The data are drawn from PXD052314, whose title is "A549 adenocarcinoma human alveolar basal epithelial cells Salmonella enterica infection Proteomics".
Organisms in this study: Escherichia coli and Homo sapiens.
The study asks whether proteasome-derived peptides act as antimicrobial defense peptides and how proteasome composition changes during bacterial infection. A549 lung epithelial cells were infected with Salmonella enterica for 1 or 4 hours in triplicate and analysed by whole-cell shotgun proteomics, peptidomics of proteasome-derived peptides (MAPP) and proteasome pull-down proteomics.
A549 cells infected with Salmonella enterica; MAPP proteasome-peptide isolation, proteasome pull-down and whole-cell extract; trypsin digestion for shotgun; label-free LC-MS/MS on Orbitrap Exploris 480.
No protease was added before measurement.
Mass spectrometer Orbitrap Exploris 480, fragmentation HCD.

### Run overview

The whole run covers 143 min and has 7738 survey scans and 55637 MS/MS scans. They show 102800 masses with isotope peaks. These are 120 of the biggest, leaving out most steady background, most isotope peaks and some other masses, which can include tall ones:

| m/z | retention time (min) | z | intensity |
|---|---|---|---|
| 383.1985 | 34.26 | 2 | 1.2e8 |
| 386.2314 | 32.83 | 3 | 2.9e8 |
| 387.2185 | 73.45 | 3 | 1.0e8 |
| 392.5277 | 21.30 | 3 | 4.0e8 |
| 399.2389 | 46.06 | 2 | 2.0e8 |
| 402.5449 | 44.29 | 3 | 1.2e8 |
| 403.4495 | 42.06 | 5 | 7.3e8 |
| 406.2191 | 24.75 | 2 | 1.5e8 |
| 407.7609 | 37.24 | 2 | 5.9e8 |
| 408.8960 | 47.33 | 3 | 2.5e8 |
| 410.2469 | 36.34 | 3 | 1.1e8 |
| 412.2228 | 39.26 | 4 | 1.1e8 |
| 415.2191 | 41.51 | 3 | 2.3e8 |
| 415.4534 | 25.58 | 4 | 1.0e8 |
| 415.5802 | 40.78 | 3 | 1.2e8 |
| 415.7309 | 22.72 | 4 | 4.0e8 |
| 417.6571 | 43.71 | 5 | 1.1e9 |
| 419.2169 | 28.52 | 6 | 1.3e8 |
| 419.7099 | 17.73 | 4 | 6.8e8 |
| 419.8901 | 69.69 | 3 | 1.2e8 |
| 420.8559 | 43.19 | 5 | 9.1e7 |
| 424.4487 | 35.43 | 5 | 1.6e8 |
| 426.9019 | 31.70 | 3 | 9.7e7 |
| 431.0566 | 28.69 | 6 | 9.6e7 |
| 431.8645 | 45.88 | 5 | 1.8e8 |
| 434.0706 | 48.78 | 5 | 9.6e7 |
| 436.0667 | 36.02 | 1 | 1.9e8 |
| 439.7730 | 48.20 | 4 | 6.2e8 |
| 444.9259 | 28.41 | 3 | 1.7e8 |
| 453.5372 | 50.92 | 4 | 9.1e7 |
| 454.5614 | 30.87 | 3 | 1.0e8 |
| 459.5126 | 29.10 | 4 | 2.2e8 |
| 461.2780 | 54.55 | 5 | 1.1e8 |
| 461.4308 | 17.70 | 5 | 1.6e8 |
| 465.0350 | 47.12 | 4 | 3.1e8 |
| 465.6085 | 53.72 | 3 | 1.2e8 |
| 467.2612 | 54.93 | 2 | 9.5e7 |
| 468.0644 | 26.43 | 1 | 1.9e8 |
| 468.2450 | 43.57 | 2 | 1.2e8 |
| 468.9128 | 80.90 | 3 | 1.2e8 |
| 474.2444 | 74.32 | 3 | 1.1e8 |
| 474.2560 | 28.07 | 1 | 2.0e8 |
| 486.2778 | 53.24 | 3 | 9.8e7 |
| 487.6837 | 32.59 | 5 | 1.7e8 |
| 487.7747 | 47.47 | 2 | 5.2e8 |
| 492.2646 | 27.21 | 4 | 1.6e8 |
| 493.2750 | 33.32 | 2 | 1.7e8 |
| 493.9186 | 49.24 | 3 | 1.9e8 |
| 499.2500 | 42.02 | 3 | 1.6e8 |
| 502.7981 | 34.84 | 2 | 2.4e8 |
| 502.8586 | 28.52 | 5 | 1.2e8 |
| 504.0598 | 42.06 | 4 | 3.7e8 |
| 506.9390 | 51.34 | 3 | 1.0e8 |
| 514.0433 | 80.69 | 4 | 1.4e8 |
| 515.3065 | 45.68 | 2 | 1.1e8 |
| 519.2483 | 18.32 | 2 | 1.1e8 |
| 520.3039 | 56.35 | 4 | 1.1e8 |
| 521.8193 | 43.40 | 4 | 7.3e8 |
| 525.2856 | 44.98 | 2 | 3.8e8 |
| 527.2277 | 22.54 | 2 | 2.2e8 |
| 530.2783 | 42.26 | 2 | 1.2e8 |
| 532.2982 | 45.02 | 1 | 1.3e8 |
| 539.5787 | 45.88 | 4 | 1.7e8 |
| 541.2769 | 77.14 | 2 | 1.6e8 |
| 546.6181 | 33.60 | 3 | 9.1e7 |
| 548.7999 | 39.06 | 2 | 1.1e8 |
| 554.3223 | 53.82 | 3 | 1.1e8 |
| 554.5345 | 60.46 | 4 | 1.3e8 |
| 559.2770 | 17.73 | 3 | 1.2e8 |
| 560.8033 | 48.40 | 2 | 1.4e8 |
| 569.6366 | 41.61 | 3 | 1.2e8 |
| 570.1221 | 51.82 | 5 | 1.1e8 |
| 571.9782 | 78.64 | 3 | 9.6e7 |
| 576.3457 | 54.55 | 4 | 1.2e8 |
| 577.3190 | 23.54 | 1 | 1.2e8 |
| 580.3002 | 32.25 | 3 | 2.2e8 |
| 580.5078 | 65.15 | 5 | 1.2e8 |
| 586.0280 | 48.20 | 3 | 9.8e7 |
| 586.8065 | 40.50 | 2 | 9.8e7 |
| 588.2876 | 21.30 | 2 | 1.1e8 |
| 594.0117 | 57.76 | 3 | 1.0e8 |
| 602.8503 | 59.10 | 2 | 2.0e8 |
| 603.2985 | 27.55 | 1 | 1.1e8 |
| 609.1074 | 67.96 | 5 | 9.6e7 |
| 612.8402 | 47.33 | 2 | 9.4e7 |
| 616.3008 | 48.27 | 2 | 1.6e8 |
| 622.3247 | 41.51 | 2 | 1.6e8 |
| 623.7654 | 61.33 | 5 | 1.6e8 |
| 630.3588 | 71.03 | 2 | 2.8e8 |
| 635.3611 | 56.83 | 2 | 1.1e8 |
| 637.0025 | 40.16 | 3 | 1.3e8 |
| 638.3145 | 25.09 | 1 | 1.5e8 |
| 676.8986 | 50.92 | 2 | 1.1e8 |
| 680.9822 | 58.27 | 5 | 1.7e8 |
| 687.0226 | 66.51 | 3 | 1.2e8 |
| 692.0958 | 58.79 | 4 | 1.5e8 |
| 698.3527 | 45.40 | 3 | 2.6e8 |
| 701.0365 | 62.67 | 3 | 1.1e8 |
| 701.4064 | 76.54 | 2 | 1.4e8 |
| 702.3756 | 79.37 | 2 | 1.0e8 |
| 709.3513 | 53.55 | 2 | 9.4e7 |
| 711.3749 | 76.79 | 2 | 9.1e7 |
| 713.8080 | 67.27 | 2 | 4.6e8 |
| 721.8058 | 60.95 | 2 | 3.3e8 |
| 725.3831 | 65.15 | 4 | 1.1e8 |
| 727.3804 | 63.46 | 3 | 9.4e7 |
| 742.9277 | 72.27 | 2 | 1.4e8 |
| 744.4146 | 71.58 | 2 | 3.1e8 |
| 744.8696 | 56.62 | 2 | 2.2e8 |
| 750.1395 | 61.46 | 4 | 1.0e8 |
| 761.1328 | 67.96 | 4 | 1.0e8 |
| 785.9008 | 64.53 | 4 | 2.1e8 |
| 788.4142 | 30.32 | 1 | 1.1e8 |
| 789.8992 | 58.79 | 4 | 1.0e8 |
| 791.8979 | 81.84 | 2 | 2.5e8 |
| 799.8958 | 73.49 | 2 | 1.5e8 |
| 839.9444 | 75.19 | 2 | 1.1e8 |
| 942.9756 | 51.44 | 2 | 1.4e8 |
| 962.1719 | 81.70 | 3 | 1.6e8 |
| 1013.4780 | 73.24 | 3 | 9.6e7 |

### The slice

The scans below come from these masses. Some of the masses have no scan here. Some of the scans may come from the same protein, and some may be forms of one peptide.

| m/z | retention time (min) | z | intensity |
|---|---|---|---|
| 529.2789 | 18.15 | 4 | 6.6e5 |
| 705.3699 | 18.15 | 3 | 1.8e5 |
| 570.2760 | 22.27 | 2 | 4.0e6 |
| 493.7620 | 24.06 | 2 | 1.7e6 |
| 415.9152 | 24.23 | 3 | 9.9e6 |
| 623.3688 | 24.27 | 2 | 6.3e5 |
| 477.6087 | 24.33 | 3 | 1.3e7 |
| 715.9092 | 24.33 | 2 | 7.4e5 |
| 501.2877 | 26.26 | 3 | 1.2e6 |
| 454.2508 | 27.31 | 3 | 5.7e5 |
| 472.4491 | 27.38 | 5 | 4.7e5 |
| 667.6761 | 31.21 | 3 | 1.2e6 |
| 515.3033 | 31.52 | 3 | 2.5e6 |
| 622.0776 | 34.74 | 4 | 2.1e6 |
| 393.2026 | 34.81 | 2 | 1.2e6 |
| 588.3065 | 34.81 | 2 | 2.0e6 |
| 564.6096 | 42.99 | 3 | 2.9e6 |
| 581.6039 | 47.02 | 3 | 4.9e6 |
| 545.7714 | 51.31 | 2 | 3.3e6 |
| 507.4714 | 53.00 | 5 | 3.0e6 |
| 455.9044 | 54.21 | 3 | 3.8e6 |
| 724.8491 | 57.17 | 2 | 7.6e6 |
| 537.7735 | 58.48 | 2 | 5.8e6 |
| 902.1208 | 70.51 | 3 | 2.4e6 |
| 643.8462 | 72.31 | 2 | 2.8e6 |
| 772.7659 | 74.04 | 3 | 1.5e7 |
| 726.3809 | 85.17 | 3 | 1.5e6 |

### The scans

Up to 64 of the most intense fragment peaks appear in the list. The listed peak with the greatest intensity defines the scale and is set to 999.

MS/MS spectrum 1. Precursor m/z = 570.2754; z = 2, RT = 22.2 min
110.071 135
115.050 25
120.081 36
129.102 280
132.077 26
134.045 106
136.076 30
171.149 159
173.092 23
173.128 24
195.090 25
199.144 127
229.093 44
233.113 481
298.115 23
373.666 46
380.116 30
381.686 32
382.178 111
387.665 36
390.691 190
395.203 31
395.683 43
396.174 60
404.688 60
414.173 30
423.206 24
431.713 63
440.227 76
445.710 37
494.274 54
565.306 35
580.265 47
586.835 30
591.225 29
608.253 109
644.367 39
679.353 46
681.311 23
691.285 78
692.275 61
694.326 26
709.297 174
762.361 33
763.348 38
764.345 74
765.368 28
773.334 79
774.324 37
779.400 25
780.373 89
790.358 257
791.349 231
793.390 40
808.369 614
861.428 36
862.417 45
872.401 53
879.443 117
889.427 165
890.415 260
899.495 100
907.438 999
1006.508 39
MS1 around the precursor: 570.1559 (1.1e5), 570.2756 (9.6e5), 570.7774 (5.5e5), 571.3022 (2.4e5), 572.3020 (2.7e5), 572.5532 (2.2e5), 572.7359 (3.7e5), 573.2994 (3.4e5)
Annotated peaks: [(110.071, "H immonium"), (115.050, "b2+"), (134.045, "y1+"), (171.149, "int. VV-CO"), (195.090, "int. GH"), (199.144, "int. VV"), (229.093, "b3+"), (233.113, "y2+"), (395.203, "int. GHTV"), (395.683, "b9-H2O++"), (396.174, "b9-NH3++"), (404.688, "b9++"), (414.173, "b5+"), (445.710, "b10-NH3++"), (591.225, "b7-NH3+"), (608.253, "b7+"), (681.311, "a8+"), (691.285, "b8-H2O+"), (692.275, "b8-NH3+"), (709.297, "b8+"), (779.400, "y8-H2O+"), (780.373, "a9+"), (790.358, "b9-H2O+"), (791.349, "b9-NH3+"), (808.369, "b9+"), (879.443, "a10+"), (889.427, "b10-H2O+"), (890.415, "b10-NH3+"), (907.438, "b10+"), (1006.508, "b11+")]
Sequences that fit:
  GGNNAGHTVVVD (0.99)

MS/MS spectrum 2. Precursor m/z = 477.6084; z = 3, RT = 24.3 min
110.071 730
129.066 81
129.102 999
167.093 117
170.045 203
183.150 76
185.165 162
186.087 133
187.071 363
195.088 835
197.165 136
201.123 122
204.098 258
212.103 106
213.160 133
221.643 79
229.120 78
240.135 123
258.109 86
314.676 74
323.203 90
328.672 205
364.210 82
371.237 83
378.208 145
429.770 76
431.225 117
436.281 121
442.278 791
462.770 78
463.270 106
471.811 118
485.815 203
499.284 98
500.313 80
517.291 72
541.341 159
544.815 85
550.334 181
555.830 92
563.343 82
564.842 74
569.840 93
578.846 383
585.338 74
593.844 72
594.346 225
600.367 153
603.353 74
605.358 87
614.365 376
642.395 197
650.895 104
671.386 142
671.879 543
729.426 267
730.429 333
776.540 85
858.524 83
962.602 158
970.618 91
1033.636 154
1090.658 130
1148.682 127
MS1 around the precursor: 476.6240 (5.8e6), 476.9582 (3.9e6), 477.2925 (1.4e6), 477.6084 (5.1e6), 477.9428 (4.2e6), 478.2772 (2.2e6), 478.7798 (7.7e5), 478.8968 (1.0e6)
Annotated peaks: [(110.071, "H immonium"), (167.093, "a2+"), (186.087, "y2-H2O+"), (187.071, "y2-NH3+"), (195.088, "b2+"), (204.098, "y2+"), (258.109, "y3-NH3+"), (436.281, "b8++"), (485.815, "b9++"), (517.291, "b5+"), (550.334, "b10++"), (569.840, "b11-H2O++"), (578.846, "b11++"), (605.358, "b12-H2O++"), (614.365, "b12++"), (671.386, "b13++"), (970.618, "b9+")]
Sequences that fit:
  HGPPKKILVEGANA (0.99)

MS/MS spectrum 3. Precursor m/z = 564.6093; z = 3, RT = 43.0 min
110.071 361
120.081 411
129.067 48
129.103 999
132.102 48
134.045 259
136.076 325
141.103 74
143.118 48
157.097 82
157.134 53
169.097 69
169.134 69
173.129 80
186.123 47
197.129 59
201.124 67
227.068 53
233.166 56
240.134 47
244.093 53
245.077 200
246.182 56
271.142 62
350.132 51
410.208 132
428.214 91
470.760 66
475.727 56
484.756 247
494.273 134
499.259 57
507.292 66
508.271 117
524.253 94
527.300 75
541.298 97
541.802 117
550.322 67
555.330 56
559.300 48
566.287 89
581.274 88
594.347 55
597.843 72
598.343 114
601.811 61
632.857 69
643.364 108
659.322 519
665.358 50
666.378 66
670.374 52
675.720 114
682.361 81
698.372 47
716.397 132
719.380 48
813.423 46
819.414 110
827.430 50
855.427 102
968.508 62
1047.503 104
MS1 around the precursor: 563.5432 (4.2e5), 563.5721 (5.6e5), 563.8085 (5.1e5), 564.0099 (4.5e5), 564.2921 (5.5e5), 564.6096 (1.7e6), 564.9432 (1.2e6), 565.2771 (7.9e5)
Annotated peaks: [(110.071, "H immonium"), (129.103, "a2+"), (134.045, "y1+"), (136.076, "Y immonium"), (157.097, "b2+"), (244.093, "y2-H2O+"), (245.077, "y2-NH3+"), (271.142, "b3+"), (428.214, "b8++"), (484.756, "b9++"), (566.287, "b10++"), (601.811, "b11++"), (659.322, "b12++"), (698.372, "int. PHVNHL"), (827.430, "a8+"), (855.427, "b8+"), (968.508, "b9+")]
Sequences that fit:
  GVNPHVNHLYADLQD (0.99)

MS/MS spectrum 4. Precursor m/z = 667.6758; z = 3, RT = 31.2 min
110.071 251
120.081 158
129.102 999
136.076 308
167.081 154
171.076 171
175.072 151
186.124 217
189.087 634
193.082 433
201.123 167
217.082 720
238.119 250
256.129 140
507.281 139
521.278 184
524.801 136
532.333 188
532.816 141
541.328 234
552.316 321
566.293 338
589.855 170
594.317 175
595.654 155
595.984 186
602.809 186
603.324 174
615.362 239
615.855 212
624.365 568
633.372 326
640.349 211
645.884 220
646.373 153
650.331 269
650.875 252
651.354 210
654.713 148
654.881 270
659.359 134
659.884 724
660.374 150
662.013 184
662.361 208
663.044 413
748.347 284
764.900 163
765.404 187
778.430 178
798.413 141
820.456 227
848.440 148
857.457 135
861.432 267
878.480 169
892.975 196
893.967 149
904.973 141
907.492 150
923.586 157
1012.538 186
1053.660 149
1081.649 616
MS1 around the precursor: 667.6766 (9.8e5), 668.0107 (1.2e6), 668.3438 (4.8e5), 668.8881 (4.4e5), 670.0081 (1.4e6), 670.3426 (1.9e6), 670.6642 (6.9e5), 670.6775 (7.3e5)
Annotated peaks: [(120.081, "F immonium"), (175.072, "y2-H2O+"), (189.087, "a2+"), (193.082, "y2+"), (217.082, "b2+"), (595.654, "y17+++"), (595.984, "y17+++ isotope"), (650.331, "y6+"), (748.347, "b8+"), (764.900, "y14++"), (765.404, "y14++ isotope"), (778.430, "y7+"), (848.440, "b16++"), (857.457, "y16++"), (861.432, "b9+"), (892.975, "y17++"), (904.973, "b17++"), (907.492, "y8-H2O+"), (1012.538, "y9+")]
Sequences that fit:
  SEAGKSTSIQSFKDKTISS (0.99)

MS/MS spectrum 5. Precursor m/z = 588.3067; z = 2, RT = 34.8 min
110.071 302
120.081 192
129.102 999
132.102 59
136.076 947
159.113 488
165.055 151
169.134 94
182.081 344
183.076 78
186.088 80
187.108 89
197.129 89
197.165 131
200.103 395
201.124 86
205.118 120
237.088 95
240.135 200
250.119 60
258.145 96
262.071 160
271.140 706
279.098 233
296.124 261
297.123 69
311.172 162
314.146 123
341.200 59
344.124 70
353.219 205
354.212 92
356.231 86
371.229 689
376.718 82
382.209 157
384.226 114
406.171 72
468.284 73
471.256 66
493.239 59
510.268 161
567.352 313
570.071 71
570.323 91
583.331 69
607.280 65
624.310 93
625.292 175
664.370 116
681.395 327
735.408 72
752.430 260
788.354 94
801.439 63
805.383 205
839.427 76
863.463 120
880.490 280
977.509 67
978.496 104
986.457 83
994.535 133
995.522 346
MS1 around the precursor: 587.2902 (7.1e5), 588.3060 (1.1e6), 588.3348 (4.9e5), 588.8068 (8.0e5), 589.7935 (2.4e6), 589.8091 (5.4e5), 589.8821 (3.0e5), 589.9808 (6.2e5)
Annotated peaks: [(136.076, "Y immonium"), (169.134, "int. PV-CO"), (182.081, "y1+"), (186.088, "int. NA"), (197.129, "int. PV"), (200.103, "int. AQ"), (240.135, "b2-H2O+"), (258.145, "b2+"), (279.098, "y2-NH3+"), (296.124, "y2+"), (311.172, "int. PVN"), (314.146, "int. NAQ"), (341.200, "b6++"), (353.219, "b3-H2O+"), (371.229, "b3+"), (376.718, "b7++"), (382.209, "int. PVNA"), (406.171, "y3-H2O+"), (468.284, "b4+"), (510.268, "int. PVNAQ"), (567.352, "b5+"), (624.310, "int. PVNAQN"), (664.370, "b6-NH3+"), (681.395, "b6+"), (735.408, "b7-NH3+"), (752.430, "b7+"), (788.354, "y7-NH3+"), (805.383, "y7+"), (863.463, "b8-NH3+"), (880.490, "b8+"), (977.509, "b9-NH3+"), (994.535, "b9+")]
Sequences that fit:
  KELPVNAQNY (0.99)

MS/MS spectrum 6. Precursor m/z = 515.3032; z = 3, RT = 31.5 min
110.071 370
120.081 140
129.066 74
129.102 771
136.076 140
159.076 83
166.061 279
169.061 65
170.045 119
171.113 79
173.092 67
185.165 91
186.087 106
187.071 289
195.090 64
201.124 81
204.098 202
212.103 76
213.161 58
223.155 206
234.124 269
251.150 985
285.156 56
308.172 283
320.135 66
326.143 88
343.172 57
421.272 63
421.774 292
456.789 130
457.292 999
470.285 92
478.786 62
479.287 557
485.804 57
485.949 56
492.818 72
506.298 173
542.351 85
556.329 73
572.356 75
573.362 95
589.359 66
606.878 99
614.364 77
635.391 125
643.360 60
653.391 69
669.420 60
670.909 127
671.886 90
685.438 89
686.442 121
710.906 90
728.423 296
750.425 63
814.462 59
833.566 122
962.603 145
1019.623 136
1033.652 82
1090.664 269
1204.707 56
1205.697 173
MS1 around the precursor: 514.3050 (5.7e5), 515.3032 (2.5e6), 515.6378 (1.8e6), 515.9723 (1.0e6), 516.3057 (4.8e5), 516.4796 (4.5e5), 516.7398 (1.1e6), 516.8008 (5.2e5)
Against scan 2, the neutral mass is about 113.08 Da heavier. Shared peaks include that scan's y2+. Shifted by that mass, divided by the ion's charge: scan 2's b2+ to 308.172 (b3+ here), b8++ to 492.818 (b9++ here), b9++ to 542.351 (b10++ here), b10++ to 606.878 (b11++ here), b11++ to 635.391 (b12++ here).
Annotated peaks: [(110.071, "H immonium"), (186.087, "y2-H2O+"), (187.071, "y2-NH3+"), (204.098, "y2+"), (223.155, "a2+"), (251.150, "b2+"), (308.172, "b3+"), (492.818, "b9++"), (542.351, "b10++"), (606.878, "b11++"), (635.391, "b12++"), (670.909, "b13++")]
Sequences that fit:
  LHGPPKKILVEGANA (0.99)

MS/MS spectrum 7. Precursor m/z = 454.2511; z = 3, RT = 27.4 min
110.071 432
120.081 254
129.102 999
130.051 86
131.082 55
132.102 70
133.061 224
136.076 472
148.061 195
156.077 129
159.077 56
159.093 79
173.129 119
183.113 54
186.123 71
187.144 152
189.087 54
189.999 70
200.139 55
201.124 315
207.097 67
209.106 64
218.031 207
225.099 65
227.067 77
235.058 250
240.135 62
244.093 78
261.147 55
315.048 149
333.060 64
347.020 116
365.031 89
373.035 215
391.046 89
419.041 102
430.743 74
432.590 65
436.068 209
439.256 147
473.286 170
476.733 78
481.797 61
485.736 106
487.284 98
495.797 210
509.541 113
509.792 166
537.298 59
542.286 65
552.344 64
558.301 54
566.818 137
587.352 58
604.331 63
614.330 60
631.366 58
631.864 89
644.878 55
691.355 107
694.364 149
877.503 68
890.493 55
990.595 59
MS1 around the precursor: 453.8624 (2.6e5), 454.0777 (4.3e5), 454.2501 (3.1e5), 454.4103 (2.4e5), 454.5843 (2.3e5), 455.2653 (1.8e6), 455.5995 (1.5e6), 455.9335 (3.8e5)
Annotated peaks: [(132.102, "y1+"), (201.124, "a2+"), (473.286, "y4+"), (509.792, "y9++"), (542.286, "b5+"), (558.301, "y10-NH3++"), (566.818, "y10++"), (604.331, "y5+"), (691.355, "y6+"), (890.493, "y8+")]
Sequences that fit:
  DLNKAKSMGQRL (0.90)

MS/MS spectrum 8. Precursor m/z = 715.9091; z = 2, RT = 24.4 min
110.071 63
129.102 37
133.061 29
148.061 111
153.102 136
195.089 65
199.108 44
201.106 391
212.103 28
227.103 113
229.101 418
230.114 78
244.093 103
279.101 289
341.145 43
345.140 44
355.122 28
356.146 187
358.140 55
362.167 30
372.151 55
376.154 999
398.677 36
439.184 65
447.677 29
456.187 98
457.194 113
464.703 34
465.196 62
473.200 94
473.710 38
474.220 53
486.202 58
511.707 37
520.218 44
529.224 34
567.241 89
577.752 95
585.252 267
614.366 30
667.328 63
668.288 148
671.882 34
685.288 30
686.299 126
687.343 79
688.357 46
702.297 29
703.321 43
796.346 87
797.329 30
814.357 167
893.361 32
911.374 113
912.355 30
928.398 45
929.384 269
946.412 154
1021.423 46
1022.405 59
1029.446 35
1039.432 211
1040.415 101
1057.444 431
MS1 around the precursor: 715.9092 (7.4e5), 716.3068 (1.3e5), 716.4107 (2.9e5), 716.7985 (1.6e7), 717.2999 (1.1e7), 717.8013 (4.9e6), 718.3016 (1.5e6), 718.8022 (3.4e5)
Annotated peaks: [(110.071, "H immonium"), (195.089, "b2+"), (614.366, "b12++")]
Sequences that fit:
  HGPPKKILVEGANA (0.60)

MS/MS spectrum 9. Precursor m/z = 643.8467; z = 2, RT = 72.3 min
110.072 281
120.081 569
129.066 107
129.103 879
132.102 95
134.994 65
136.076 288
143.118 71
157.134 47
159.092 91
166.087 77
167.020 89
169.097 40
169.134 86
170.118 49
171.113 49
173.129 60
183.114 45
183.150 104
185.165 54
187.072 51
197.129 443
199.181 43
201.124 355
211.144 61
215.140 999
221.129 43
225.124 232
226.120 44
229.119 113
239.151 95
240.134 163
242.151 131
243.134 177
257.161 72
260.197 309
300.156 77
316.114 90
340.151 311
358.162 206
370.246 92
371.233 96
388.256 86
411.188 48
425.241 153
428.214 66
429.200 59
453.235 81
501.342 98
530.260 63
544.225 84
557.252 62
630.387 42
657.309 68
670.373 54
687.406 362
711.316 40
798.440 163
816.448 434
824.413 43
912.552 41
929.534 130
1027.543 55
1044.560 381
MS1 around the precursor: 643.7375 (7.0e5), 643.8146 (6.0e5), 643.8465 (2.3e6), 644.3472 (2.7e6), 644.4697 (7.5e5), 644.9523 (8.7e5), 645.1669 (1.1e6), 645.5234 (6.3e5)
Annotated peaks: [(132.102, "y1+"), (187.072, "int. EG"), (201.124, "int. ID-CO"), (215.140, "a2+"), (225.124, "b2-H2O+"), (229.119, "int. ID"), (242.151, "int. LQ"), (243.134, "b2+"), (257.161, "int. QK"), (260.197, "y2+"), (300.156, "int. IEG"), (316.114, "int. EGE"), (340.151, "b3-H2O+"), (358.162, "b3+"), (370.246, "y3-H2O+"), (371.233, "y3-NH3+"), (388.256, "y3+"), (428.214, "int. GELQ"), (429.200, "int. IEGE"), (453.235, "b4-H2O+"), (501.342, "y4+"), (630.387, "y5+"), (657.309, "b6+"), (670.373, "y6-NH3+"), (687.406, "y6+"), (798.440, "y7-H2O+"), (816.448, "y7+"), (929.534, "y8+"), (1044.560, "y9+")]
Sequences that fit:
  EIDIEGELQKL (0.99)

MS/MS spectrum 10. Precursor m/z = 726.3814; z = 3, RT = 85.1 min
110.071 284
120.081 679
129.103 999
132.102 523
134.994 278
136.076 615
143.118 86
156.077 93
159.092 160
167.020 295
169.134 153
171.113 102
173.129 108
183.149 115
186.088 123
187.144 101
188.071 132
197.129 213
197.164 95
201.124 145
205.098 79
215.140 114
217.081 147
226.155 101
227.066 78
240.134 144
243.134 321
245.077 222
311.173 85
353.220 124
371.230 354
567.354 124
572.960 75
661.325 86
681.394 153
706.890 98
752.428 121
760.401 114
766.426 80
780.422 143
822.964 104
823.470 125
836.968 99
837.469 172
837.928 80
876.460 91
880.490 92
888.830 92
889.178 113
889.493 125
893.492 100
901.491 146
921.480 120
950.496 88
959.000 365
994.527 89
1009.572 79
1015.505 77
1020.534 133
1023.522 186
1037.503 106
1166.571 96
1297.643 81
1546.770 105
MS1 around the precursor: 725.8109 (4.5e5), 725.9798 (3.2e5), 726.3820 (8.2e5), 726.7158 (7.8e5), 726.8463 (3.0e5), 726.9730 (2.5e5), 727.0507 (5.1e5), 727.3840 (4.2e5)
Relative to scan 5, this peptide measures about 1001.52 Da heavier. Recurring here: that scan's b3+, b5+, b6+, b7+, b8+ and b9+. Moved by the same mass: scan 5's y2+ to 1297.643 (y10+ here).
Annotated peaks: [(120.081, "F immonium"), (132.102, "y1+"), (136.076, "Y immonium"), (169.134, "int. PV-CO"), (186.088, "int. NA"), (197.129, "int. PV"), (217.081, "int. ED-CO"), (227.066, "int. ED-H2O"), (240.134, "b2-H2O+"), (243.134, "y2-H2O+"), (245.077, "int. ED"), (311.173, "int. PVN"), (353.220, "b3-H2O+"), (371.230, "b3+"), (567.354, "b5+"), (681.394, "b6+"), (706.890, "b12++"), (752.428, "b7+"), (780.422, "b13++"), (836.968, "b14++"), (837.469, "b14++ isotope"), (880.490, "b8+"), (901.491, "b15++"), (921.480, "y7+"), (950.496, "b16-NH3++"), (959.000, "b16++"), (994.527, "b9+"), (1020.534, "y8+"), (1023.522, "b17++"), (1166.571, "y9-NH3+"), (1297.643, "y10+")]
Sequences that fit:
  KELPVNAQNYVRFIEDEL (0.99)

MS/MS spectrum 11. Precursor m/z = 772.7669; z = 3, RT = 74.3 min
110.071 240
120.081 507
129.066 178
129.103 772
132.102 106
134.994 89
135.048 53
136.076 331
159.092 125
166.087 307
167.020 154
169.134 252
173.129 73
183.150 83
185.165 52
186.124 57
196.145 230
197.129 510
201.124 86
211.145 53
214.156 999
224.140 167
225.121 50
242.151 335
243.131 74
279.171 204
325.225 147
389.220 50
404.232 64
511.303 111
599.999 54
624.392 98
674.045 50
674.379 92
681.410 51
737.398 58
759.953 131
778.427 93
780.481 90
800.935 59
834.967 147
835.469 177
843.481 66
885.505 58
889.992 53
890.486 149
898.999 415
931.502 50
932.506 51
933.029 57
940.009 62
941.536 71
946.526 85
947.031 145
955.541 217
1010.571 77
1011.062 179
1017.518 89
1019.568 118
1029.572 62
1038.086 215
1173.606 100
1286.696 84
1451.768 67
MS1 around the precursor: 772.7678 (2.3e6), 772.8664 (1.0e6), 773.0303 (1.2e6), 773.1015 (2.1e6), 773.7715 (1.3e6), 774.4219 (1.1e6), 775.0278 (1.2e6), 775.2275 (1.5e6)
Annotated peaks: [(120.081, "F immonium"), (159.092, "W immonium"), (166.087, "y1+"), (169.134, "int. PV-CO"), (183.150, "int. IP-CO"), (186.124, "int. GK"), (197.129, "int. PV"), (211.145, "int. IP"), (214.156, "a2+"), (224.140, "b2-H2O+"), (225.121, "b2-NH3+"), (242.151, "b2+"), (279.171, "y2+"), (325.225, "int. PVK"), (389.220, "y3-H2O+"), (511.303, "int. PVKW"), (624.392, "int. PVKWI"), (681.410, "int. PVKWIG"), (889.992, "b16-H2O++"), (890.486, "b16-NH3++"), (898.999, "b16++"), (931.502, "y16-NH3++"), (946.526, "b17-H2O++"), (947.031, "b17-NH3++"), (955.541, "b17++"), (1010.571, "b18-H2O++"), (1011.062, "b18-NH3++"), (1019.568, "b18++"), (1029.572, "y18-NH3++"), (1038.086, "y18++"), (1451.768, "y13+")]
Sequences that fit:
  QIPVKWIGVGKSRESMIQLF (0.90)

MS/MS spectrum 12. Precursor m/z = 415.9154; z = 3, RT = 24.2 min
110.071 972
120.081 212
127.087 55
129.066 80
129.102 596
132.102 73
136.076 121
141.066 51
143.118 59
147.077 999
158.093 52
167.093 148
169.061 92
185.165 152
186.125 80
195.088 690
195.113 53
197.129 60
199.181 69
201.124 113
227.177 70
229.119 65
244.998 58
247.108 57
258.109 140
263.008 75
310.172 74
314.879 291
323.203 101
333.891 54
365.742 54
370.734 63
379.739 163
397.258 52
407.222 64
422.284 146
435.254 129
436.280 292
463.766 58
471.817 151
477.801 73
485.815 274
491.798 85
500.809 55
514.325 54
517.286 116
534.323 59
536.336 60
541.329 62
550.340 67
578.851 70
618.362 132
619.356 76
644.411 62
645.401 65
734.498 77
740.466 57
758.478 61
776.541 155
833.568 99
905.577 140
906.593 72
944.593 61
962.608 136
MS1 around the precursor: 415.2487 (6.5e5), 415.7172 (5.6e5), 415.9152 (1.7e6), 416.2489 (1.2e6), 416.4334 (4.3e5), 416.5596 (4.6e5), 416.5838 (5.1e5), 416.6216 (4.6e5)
Relative to scan 2, this peptide measures about 185.08 Da lighter. The peaks in common include scan 2's b2+, b5+, b8++, b9++, b10++ and b11++.
Annotated peaks: [(110.071, "H immonium"), (129.066, "y2-H2O+"), (147.077, "y2+"), (167.093, "a2+"), (195.088, "b2+"), (195.113, "int. PP"), (199.181, "int. IL-CO"), (201.124, "int. VE-CO"), (227.177, "int. IL"), (229.119, "int. VE"), (258.109, "y3-H2O+"), (370.734, "b7-H2O++"), (379.739, "b7++"), (436.280, "b8++"), (477.801, "y9++"), (485.815, "b9++"), (517.286, "b5+"), (541.329, "b10-H2O++"), (550.340, "b10++"), (578.851, "b11++"), (740.466, "b7-H2O+"), (758.478, "b7+")]
Sequences that fit:
  HGPPKKILVEGA (0.99)

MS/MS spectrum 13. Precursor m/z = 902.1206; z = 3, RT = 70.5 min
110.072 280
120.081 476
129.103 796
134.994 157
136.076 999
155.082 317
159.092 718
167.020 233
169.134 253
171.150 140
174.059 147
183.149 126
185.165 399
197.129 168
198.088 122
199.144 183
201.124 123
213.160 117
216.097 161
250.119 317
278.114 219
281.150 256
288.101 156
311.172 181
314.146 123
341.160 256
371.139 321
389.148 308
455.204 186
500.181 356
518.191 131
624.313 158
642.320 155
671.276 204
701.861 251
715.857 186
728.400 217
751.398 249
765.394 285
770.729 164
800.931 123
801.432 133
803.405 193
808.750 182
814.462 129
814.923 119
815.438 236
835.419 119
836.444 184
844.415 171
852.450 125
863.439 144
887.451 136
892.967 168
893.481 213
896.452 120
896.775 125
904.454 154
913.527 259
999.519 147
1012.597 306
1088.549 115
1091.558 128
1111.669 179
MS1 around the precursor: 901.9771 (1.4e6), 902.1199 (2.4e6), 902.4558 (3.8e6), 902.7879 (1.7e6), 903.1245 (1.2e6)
Annotated peaks: [(120.081, "F immonium"), (136.076, "Y immonium"), (155.082, "b2+"), (159.092, "W immonium"), (281.150, "y2+"), (311.172, "int. PVN"), (314.146, "int. NAQ"), (341.160, "b3+"), (455.204, "b4+"), (624.313, "int. PVNAQN"), (671.276, "b6+"), (844.415, "b15++"), (896.452, "parent-NH3+++"), (904.454, "y8+"), (1091.558, "b20++")]
Sequences that fit:
  PGWNTDISNARAFKELPVNAQNYV (0.90)

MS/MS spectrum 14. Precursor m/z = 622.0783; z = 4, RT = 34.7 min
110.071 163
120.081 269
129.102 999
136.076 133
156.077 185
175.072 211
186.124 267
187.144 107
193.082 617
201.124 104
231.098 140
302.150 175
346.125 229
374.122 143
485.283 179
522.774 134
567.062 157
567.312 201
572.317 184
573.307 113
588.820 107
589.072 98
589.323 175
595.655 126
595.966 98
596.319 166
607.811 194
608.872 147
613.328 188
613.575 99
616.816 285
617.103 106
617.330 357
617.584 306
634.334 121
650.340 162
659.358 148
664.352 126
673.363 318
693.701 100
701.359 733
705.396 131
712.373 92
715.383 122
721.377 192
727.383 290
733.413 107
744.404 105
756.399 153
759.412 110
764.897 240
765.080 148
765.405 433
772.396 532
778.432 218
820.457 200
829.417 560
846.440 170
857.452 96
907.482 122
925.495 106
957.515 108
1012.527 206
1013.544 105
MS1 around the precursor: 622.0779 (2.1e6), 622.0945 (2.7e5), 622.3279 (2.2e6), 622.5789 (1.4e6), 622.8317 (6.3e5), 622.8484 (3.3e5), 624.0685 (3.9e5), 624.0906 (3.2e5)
Against scan 4, this peptide measures about 484.28 Da heavier. Shared peaks include that scan's y2+, y6+, y7+, y9+, y14++, y16++ and y17+++. Moved by the same mass: that scan's b2+ to 701.359 (b6+ here).
Annotated peaks: [(120.081, "F immonium"), (175.072, "y2-H2O+"), (186.124, "int. GK"), (193.082, "y2+"), (201.124, "int. LS"), (485.283, "b4+"), (522.774, "b10++"), (572.317, "b5+"), (573.307, "b11++"), (595.655, "y17+++"), (607.811, "b12-H2O++"), (616.816, "b12++"), (617.584, "parent-H2O++++"), (650.340, "y6+"), (664.352, "b13-H2O++"), (673.363, "b13++"), (693.701, "b19+++"), (701.359, "b6+"), (712.373, "y13-H2O++"), (721.377, "y13++"), (727.383, "b20+++"), (744.404, "a7+"), (764.897, "y14++"), (765.080, "b21+++"), (765.405, "y14++ isotope"), (772.396, "b7+"), (778.432, "y7+"), (829.417, "b8+"), (857.452, "y16++"), (907.482, "y8-H2O+"), (925.495, "y8+"), (957.515, "b9+"), (1012.527, "y9+")]
Sequences that fit:
  NRTLSEAGKSTSIQSFKDKTISS (0.99)

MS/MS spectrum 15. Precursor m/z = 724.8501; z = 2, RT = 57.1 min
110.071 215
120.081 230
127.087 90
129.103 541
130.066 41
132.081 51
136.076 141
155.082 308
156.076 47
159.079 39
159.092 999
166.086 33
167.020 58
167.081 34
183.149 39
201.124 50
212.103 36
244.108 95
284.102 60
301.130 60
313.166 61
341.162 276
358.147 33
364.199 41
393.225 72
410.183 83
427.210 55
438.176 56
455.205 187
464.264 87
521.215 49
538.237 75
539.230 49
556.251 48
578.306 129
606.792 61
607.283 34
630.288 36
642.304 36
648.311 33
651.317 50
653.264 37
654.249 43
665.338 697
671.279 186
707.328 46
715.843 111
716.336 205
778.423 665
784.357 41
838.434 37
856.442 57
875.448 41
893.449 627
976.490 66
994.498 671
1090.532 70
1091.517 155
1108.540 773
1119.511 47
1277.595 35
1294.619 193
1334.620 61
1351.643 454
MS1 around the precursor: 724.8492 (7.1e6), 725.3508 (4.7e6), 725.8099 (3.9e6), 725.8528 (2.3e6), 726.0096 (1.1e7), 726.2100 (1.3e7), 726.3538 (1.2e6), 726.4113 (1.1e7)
Relative to scan 13, this peptide measures about 1255.65 Da lighter. The peaks in common include that scan's b2+, b3+, b4+ and b6+.
Annotated peaks: [(120.081, "F immonium"), (127.087, "a2+"), (155.082, "b2+"), (159.092, "W immonium"), (166.086, "y1+"), (201.124, "int. IS"), (244.108, "int. GW"), (301.130, "int. WN"), (313.166, "a3+"), (341.162, "b3+"), (393.225, "y3+"), (427.210, "a4+"), (438.176, "b4-NH3+"), (455.205, "b4+"), (464.264, "y4+"), (538.237, "b5-H2O+"), (539.230, "b5-NH3+"), (556.251, "b5+"), (578.306, "y5+"), (606.792, "b11++"), (648.311, "y6-NH3+"), (653.264, "b6-H2O+"), (654.249, "b6-NH3+"), (665.338, "y6+"), (671.279, "b6+"), (715.843, "parent-H2O++"), (716.336, "parent-NH3++"), (778.423, "y7+"), (784.357, "b7+"), (893.449, "y8+"), (976.490, "y9-H2O+"), (994.498, "y9+"), (1090.532, "y10-H2O+"), (1091.517, "y10-NH3+"), (1108.540, "y10+"), (1277.595, "y11-NH3+"), (1294.619, "y11+"), (1334.620, "y12-NH3+"), (1351.643, "y12+")]
Sequences that fit:
  PGWNTDISNARAF (0.99)

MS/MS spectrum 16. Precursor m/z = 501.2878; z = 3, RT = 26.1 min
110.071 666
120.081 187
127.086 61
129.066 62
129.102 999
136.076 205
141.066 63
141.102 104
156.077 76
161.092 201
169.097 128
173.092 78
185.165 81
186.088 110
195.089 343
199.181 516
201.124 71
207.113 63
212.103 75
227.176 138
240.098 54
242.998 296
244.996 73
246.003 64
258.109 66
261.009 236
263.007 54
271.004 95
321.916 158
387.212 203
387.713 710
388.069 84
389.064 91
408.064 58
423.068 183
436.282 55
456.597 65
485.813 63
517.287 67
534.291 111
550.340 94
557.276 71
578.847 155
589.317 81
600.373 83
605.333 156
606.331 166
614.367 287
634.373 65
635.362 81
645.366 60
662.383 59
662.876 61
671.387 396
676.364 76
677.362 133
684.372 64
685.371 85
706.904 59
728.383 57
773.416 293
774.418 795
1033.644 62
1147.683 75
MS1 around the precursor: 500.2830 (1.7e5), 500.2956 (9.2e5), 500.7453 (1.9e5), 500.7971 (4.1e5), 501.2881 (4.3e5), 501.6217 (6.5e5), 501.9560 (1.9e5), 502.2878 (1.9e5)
Compared with scan 2, this peptide measures about 71.04 Da heavier. Shared peaks include that scan's b2+, b5+, b8++, b9++, b10++, b11++, b12++ and b13++.
Annotated peaks: [(110.071, "H immonium"), (161.092, "y2+"), (195.089, "b2+"), (258.109, "y3-NH3+"), (436.282, "b8++"), (485.813, "b9++"), (517.287, "b5+"), (550.340, "b10++"), (578.847, "b11++"), (614.367, "b12++"), (662.383, "b13-H2O++"), (662.876, "b13-NH3++"), (671.387, "b13++"), (706.904, "b14++")]
Sequences that fit:
  HGPPKKILVEGANAA (0.99)

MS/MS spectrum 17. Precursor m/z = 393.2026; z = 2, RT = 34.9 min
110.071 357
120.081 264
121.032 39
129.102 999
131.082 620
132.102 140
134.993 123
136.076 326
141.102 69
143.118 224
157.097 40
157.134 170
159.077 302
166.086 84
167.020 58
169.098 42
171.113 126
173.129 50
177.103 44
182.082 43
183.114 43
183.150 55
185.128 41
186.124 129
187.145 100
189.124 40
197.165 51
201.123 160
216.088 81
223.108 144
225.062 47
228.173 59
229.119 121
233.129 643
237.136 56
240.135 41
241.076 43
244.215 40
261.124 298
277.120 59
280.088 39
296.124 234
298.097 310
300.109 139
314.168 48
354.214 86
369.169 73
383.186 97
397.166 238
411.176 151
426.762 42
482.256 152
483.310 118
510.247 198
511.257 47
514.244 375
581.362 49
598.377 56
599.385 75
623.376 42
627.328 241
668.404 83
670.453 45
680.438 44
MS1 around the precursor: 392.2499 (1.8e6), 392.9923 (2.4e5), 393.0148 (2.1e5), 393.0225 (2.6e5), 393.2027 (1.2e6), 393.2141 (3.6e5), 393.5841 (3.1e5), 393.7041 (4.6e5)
Annotated peaks: [(110.071, "H immonium"), (131.082, "a2+"), (159.077, "b2+"), (229.119, "y4++"), (298.097, "int. GCH"), (314.168, "y6++"), (354.214, "y3+"), (397.166, "int. GCHV"), (514.244, "y5+"), (627.328, "y6+")]
Sequences that fit:
  SAIGCHVV (0.95)

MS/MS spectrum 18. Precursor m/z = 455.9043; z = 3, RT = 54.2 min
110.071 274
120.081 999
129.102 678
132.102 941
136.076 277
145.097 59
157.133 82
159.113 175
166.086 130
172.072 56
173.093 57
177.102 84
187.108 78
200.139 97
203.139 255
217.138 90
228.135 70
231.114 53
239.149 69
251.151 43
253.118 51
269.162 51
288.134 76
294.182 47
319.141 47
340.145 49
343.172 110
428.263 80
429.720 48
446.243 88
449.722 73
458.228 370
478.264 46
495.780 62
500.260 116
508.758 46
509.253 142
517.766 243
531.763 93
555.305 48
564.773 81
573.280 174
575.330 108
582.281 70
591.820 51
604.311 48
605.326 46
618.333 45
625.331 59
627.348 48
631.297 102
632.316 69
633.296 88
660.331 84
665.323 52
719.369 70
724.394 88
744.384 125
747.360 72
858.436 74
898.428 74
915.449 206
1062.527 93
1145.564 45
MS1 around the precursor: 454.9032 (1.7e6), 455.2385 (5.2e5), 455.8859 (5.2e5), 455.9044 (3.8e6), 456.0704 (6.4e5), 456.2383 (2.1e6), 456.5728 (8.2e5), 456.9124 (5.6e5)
Annotated peaks: [(110.071, "H immonium"), (120.081, "F immonium"), (132.102, "y1+"), (136.076, "Y immonium"), (145.097, "int. TA-CO"), (172.072, "int. NG"), (173.093, "int. TA"), (200.139, "int. IN-CO"), (203.139, "y2+"), (228.135, "int. IN"), (319.141, "int. NGF"), (340.145, "int. AHM"), (429.720, "b7++"), (458.228, "b8++"), (500.260, "b4+"), (531.763, "b9++"), (573.280, "b10-H2O++"), (582.281, "b10++"), (604.311, "y6-H2O+"), (631.297, "b5+"), (744.384, "b6+"), (858.436, "b7+"), (898.428, "b8-NH3+"), (915.449, "b8+"), (1062.527, "b9+"), (1145.564, "b10-H2O+")]
Sequences that fit:
  KYAHMINGFTAL (0.99)

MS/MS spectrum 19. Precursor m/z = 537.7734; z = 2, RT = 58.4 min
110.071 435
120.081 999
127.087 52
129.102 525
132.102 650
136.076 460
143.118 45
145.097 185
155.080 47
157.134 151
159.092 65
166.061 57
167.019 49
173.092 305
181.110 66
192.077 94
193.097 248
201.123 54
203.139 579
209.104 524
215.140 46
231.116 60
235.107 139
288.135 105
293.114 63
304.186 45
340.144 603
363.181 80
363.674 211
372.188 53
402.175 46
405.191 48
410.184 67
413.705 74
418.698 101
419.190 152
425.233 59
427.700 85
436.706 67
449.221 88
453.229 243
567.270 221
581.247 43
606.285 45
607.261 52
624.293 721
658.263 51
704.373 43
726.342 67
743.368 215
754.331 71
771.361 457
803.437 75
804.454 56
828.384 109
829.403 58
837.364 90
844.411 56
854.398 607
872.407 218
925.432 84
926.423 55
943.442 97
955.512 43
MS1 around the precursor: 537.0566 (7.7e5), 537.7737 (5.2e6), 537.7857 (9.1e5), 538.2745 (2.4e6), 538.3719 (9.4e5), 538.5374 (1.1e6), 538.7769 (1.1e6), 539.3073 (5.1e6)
Compared with scan 18, this peptide measures about 291.16 Da lighter. Shared peaks include scan 18's y1+ and y2+. Shifted by that mass: that scan's b4+ to 209.104 (b2+ here), b5+ to 340.144 (b3+ here), b6+ to 453.229 (b4+ here), b7+ to 567.270 (b5+ here), b8+ to 624.293 (b6+ here).
Annotated peaks: [(110.071, "H immonium"), (120.081, "F immonium"), (132.102, "y1+"), (145.097, "int. TA-CO"), (155.080, "int. TA-H2O"), (173.092, "int. TA"), (181.110, "a2+"), (203.139, "y2+"), (209.104, "b2+"), (304.186, "y3+"), (340.144, "b3+"), (425.233, "a4+"), (427.700, "b8-H2O++"), (436.706, "b8++"), (453.229, "b4+"), (567.270, "b5+"), (606.285, "b6-H2O+"), (607.261, "b6-NH3+"), (624.293, "b6+"), (743.368, "a7+"), (754.331, "b7-NH3+"), (771.361, "b7+"), (844.411, "a8+"), (854.398, "b8-H2O+"), (872.407, "b8+"), (925.432, "b9-H2O+"), (926.423, "b9-NH3+"), (943.442, "b9+")]
Sequences that fit:
  AHMINGFTAL (0.99)

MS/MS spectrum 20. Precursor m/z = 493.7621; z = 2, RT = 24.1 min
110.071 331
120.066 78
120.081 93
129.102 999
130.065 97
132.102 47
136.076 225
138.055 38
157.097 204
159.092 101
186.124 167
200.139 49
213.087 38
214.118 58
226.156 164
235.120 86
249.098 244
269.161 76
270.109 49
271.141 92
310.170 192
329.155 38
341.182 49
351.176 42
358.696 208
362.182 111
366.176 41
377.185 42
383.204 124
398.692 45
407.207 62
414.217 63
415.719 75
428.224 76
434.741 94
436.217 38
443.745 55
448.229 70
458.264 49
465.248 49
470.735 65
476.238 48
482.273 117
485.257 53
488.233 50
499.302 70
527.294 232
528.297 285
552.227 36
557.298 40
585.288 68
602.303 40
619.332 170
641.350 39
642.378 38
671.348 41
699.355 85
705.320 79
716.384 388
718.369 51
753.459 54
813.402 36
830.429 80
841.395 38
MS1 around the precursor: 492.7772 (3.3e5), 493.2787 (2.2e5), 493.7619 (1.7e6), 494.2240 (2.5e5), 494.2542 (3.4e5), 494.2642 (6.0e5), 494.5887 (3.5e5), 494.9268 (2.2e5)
Annotated peaks: [(110.071, "H immonium"), (129.102, "a2+"), (132.102, "y1+"), (157.097, "b2+"), (186.124, "int. VN-CO"), (214.118, "int. VN"), (235.120, "int. PH"), (269.161, "y2+"), (271.141, "b3+"), (310.170, "y5++"), (351.176, "b7-NH3++"), (358.696, "y6++"), (366.176, "y3-NH3+"), (383.204, "y3+"), (407.207, "y7-NH3++"), (415.719, "y7++"), (448.229, "int. VNPH"), (465.248, "y8++"), (482.273, "y4+"), (488.233, "int. HVNH"), (585.288, "int. PHVNH"), (602.303, "y5-NH3+"), (619.332, "y5+"), (699.355, "y6-NH3+"), (716.384, "y6+"), (718.369, "b7+"), (813.402, "y7-NH3+"), (830.429, "y7+")]
Sequences that fit:
  GVNPHVNHL (0.99)
Likely co-fragmented peptide: RGDVVPKDV, 2+, precursor 492.78. Ions: b3+ 329.155, b4+ 428.224, y4+ 458.264, b5+ 527.294

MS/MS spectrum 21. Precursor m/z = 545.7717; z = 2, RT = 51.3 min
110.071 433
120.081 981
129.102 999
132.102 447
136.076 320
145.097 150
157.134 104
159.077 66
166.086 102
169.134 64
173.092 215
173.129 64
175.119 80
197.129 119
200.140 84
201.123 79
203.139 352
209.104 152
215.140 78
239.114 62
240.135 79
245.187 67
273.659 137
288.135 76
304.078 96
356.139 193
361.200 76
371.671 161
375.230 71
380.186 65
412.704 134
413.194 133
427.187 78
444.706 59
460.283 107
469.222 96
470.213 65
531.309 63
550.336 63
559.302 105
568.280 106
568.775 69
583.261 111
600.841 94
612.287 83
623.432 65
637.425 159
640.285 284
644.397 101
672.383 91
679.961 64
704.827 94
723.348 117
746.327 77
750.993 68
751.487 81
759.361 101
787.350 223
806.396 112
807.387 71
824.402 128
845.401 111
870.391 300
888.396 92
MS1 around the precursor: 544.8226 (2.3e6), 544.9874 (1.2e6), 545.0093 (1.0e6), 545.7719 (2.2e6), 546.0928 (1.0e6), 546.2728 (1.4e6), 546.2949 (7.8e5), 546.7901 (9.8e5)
Against scan 19, the neutral mass is about 16.00 Da heavier. Shared peaks include scan 19's b2+, y1+ and y2+. Shifted by that mass: scan 19's b3+ to 356.139, b4+ to 469.222, b5+ to 583.261, b6+ to 640.285, b7+ to 787.350.
Annotated peaks: [(110.071, "H immonium"), (120.081, "F immonium"), (132.102, "y1+"), (203.139, "y2+"), (209.104, "b2+"), (356.139, "b3+"), (444.706, "b8++"), (469.222, "b4+"), (583.261, "b5+"), (640.285, "b6+"), (759.361, "a7+"), (787.350, "b7+"), (824.402, "b8-CH4SO+"), (870.391, "b8-H2O+"), (888.396, "b8+")]
Sequences that fit:
  AHM(ox)INGFTAL (0.99)

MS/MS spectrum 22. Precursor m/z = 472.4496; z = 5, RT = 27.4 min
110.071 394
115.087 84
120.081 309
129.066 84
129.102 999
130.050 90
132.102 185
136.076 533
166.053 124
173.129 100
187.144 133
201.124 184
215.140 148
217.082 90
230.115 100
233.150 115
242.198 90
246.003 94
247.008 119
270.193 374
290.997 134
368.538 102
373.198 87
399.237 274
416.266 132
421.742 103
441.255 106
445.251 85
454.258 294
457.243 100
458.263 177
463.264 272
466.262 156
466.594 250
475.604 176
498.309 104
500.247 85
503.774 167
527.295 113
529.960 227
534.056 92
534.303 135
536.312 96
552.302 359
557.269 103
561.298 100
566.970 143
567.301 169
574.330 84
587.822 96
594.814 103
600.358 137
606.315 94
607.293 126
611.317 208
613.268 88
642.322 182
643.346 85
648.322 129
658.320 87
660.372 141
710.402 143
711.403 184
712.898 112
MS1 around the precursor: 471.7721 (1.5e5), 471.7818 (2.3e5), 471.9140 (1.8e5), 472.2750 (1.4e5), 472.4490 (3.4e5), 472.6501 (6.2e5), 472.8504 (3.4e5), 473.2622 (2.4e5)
Annotated peaks: [(110.071, "H immonium"), (136.076, "Y immonium"), (242.198, "a2+"), (270.193, "b2+"), (399.237, "b3+"), (421.742, "y8-H2O++"), (475.604, "y13+++"), (527.295, "b4+"), (529.960, "y14+++"), (611.317, "y16+++"), (642.322, "b5+"), (643.346, "y6-NH3+"), (660.372, "y6+"), (712.898, "y13++")]
Sequences that fit:
  RLEQDEYALRSHSLAKKAQD (0.90)

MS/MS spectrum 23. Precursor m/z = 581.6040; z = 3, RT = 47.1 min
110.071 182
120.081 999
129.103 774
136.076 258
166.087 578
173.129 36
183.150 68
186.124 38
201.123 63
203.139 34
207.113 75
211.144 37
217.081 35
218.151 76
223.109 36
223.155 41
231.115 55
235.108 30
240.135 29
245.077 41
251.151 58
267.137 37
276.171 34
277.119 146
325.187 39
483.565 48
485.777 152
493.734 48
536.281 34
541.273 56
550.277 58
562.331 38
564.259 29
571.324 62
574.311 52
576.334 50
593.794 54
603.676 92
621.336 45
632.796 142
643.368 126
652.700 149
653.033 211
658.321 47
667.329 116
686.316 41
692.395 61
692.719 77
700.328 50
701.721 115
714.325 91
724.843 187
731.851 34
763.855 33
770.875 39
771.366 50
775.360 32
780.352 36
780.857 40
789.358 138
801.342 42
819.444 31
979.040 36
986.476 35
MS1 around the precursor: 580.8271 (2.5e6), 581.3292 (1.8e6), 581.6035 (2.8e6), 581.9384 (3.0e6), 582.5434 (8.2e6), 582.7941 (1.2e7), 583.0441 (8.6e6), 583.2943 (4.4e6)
Annotated peaks: [(120.081, "F immonium"), (166.087, "y1+"), (277.119, "y2-H2O+"), (493.734, "b9++"), (541.273, "b10-H2O++"), (550.277, "b10++"), (593.794, "b11++"), (658.321, "b12-H2O++"), (667.329, "b12++"), (686.316, "b6+"), (724.843, "b13++"), (780.352, "b14-H2O++"), (780.857, "b14-NH3++"), (789.358, "b14++"), (801.342, "b7+"), (986.476, "b9+")]
Sequences that fit:
  DGDRNKDGKISFDEF (0.99)

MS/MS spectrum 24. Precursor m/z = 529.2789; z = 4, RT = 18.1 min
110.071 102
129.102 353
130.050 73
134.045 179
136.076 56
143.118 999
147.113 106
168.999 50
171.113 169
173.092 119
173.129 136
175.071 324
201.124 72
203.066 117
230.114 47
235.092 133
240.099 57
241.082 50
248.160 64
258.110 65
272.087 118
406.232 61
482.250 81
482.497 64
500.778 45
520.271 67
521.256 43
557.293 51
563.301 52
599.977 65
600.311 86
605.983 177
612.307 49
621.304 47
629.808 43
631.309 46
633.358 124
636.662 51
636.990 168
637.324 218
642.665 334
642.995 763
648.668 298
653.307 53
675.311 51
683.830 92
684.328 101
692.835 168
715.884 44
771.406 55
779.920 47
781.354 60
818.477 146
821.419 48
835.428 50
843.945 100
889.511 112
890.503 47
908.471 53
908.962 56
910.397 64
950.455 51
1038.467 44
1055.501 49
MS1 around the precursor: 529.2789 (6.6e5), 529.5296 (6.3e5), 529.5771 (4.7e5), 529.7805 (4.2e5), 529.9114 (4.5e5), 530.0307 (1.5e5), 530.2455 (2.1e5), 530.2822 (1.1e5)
Annotated peaks: [(129.102, "y1-H2O+"), (143.118, "a2+"), (147.113, "y1+"), (171.113, "b2+"), (248.160, "y2+"), (406.232, "y4+"), (500.778, "y10-NH3++"), (605.983, "y16+++"), (633.358, "y6+"), (648.668, "y17+++"), (684.328, "b6+"), (715.884, "y13++"), (771.406, "y14-NH3++"), (779.920, "y14++"), (818.477, "y8+"), (835.428, "y15-NH3++"), (843.945, "y15++"), (889.511, "y9+"), (908.471, "y16++")]
Sequences that fit:
  GIQEQQRQEQAGKNLGTTK (0.99)

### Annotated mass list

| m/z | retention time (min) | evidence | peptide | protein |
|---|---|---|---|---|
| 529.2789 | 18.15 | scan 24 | GIQEQQRQEQAGKNLGTTK | ADSS2 |
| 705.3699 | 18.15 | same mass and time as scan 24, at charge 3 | GIQEQQRQEQAGKNLGTTK | ADSS2 |
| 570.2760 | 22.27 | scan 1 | GGNNAGHTVVVD | ADSS2 (or a close relative) |
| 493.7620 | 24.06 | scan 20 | GVNPHVNHL | PLS3 |
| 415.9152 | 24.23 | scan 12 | HGPPKKILVEGA | ADSS2 (or a close relative) |
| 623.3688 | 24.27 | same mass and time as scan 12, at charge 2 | HGPPKKILVEGA | ADSS2 (or a close relative) |
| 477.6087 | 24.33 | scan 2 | HGPPKKILVEGANA | ADSS2 (or a close relative) |
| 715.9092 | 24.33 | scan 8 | HGPPKKILVEGANA (uncertain) | ADSS2 (or a close relative), if the peptide is right |
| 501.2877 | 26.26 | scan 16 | HGPPKKILVEGANAA | ADSS2 (or a close relative) |
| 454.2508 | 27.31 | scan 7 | DLNKAKSMGQRL | HADHB |
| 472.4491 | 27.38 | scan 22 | RLEQDEYALRSHSLAKKAQD | HADHB |
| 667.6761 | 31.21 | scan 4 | SEAGKSTSIQSFKDKTISS | PLS3 |
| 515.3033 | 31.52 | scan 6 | LHGPPKKILVEGANA | ADSS2 (or a close relative) |
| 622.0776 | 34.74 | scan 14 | NRTLSEAGKSTSIQSFKDKTISS | PLS3 |
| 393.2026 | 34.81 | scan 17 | SAIGCHVV | PLS3 (or a close relative) |
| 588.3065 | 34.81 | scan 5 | KELPVNAQNY | ADSS2 |
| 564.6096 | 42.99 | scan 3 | GVNPHVNHLYADLQD | PLS3 |
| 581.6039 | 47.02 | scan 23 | DGDRNKDGKISFDEF | PLS3 |
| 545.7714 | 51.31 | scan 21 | AHM(ox)INGFTAL | ADSS2 |
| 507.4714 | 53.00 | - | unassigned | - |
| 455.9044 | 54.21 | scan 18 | KYAHMINGFTAL | ADSS2 |
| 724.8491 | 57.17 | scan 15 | PGWNTDISNARAF | ADSS2 |
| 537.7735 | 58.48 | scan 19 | AHMINGFTAL | ADSS2 |
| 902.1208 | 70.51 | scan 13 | PGWNTDISNARAFKELPVNAQNYV | ADSS2 |
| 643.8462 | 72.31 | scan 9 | EIDIEGELQKL | ADSS2 |
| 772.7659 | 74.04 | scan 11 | QIPVKWIGVGKSRESMIQLF | ADSS2 |
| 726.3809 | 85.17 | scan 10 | KELPVNAQNYVRFIEDEL | ADSS2 |

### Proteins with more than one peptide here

- Scans 1, 2, 5, 6, 9, 10, 11, 12, 13, 15, 16, 18, 19, 21 and 24: 14 peptides of Adenylosuccinate synthetase isozyme 2 (ADSS2, P30520). These scans cover residues 62-73, 145-163, 210-220, 242-257, 347-358 and 406-456 of its 456 residues. 5 of the peptides could also come from a close relative. Scan 8 may belong here too.
- Scans 3, 4, 14, 17, 20 and 23: 6 peptides of Plastin-3 (PLS3, P13797). These scans cover residues 63-77, 205-212, 411-425 and 529-551 of its 630 residues. 1 of the peptides could also come from a close relative.
- Scans 7 and 22: 2 peptides of Trifunctional enzyme subunit beta, mitochondrial (HADHB, P55084). These scans cover residues 185-196 and 238-257 of its 474 residues.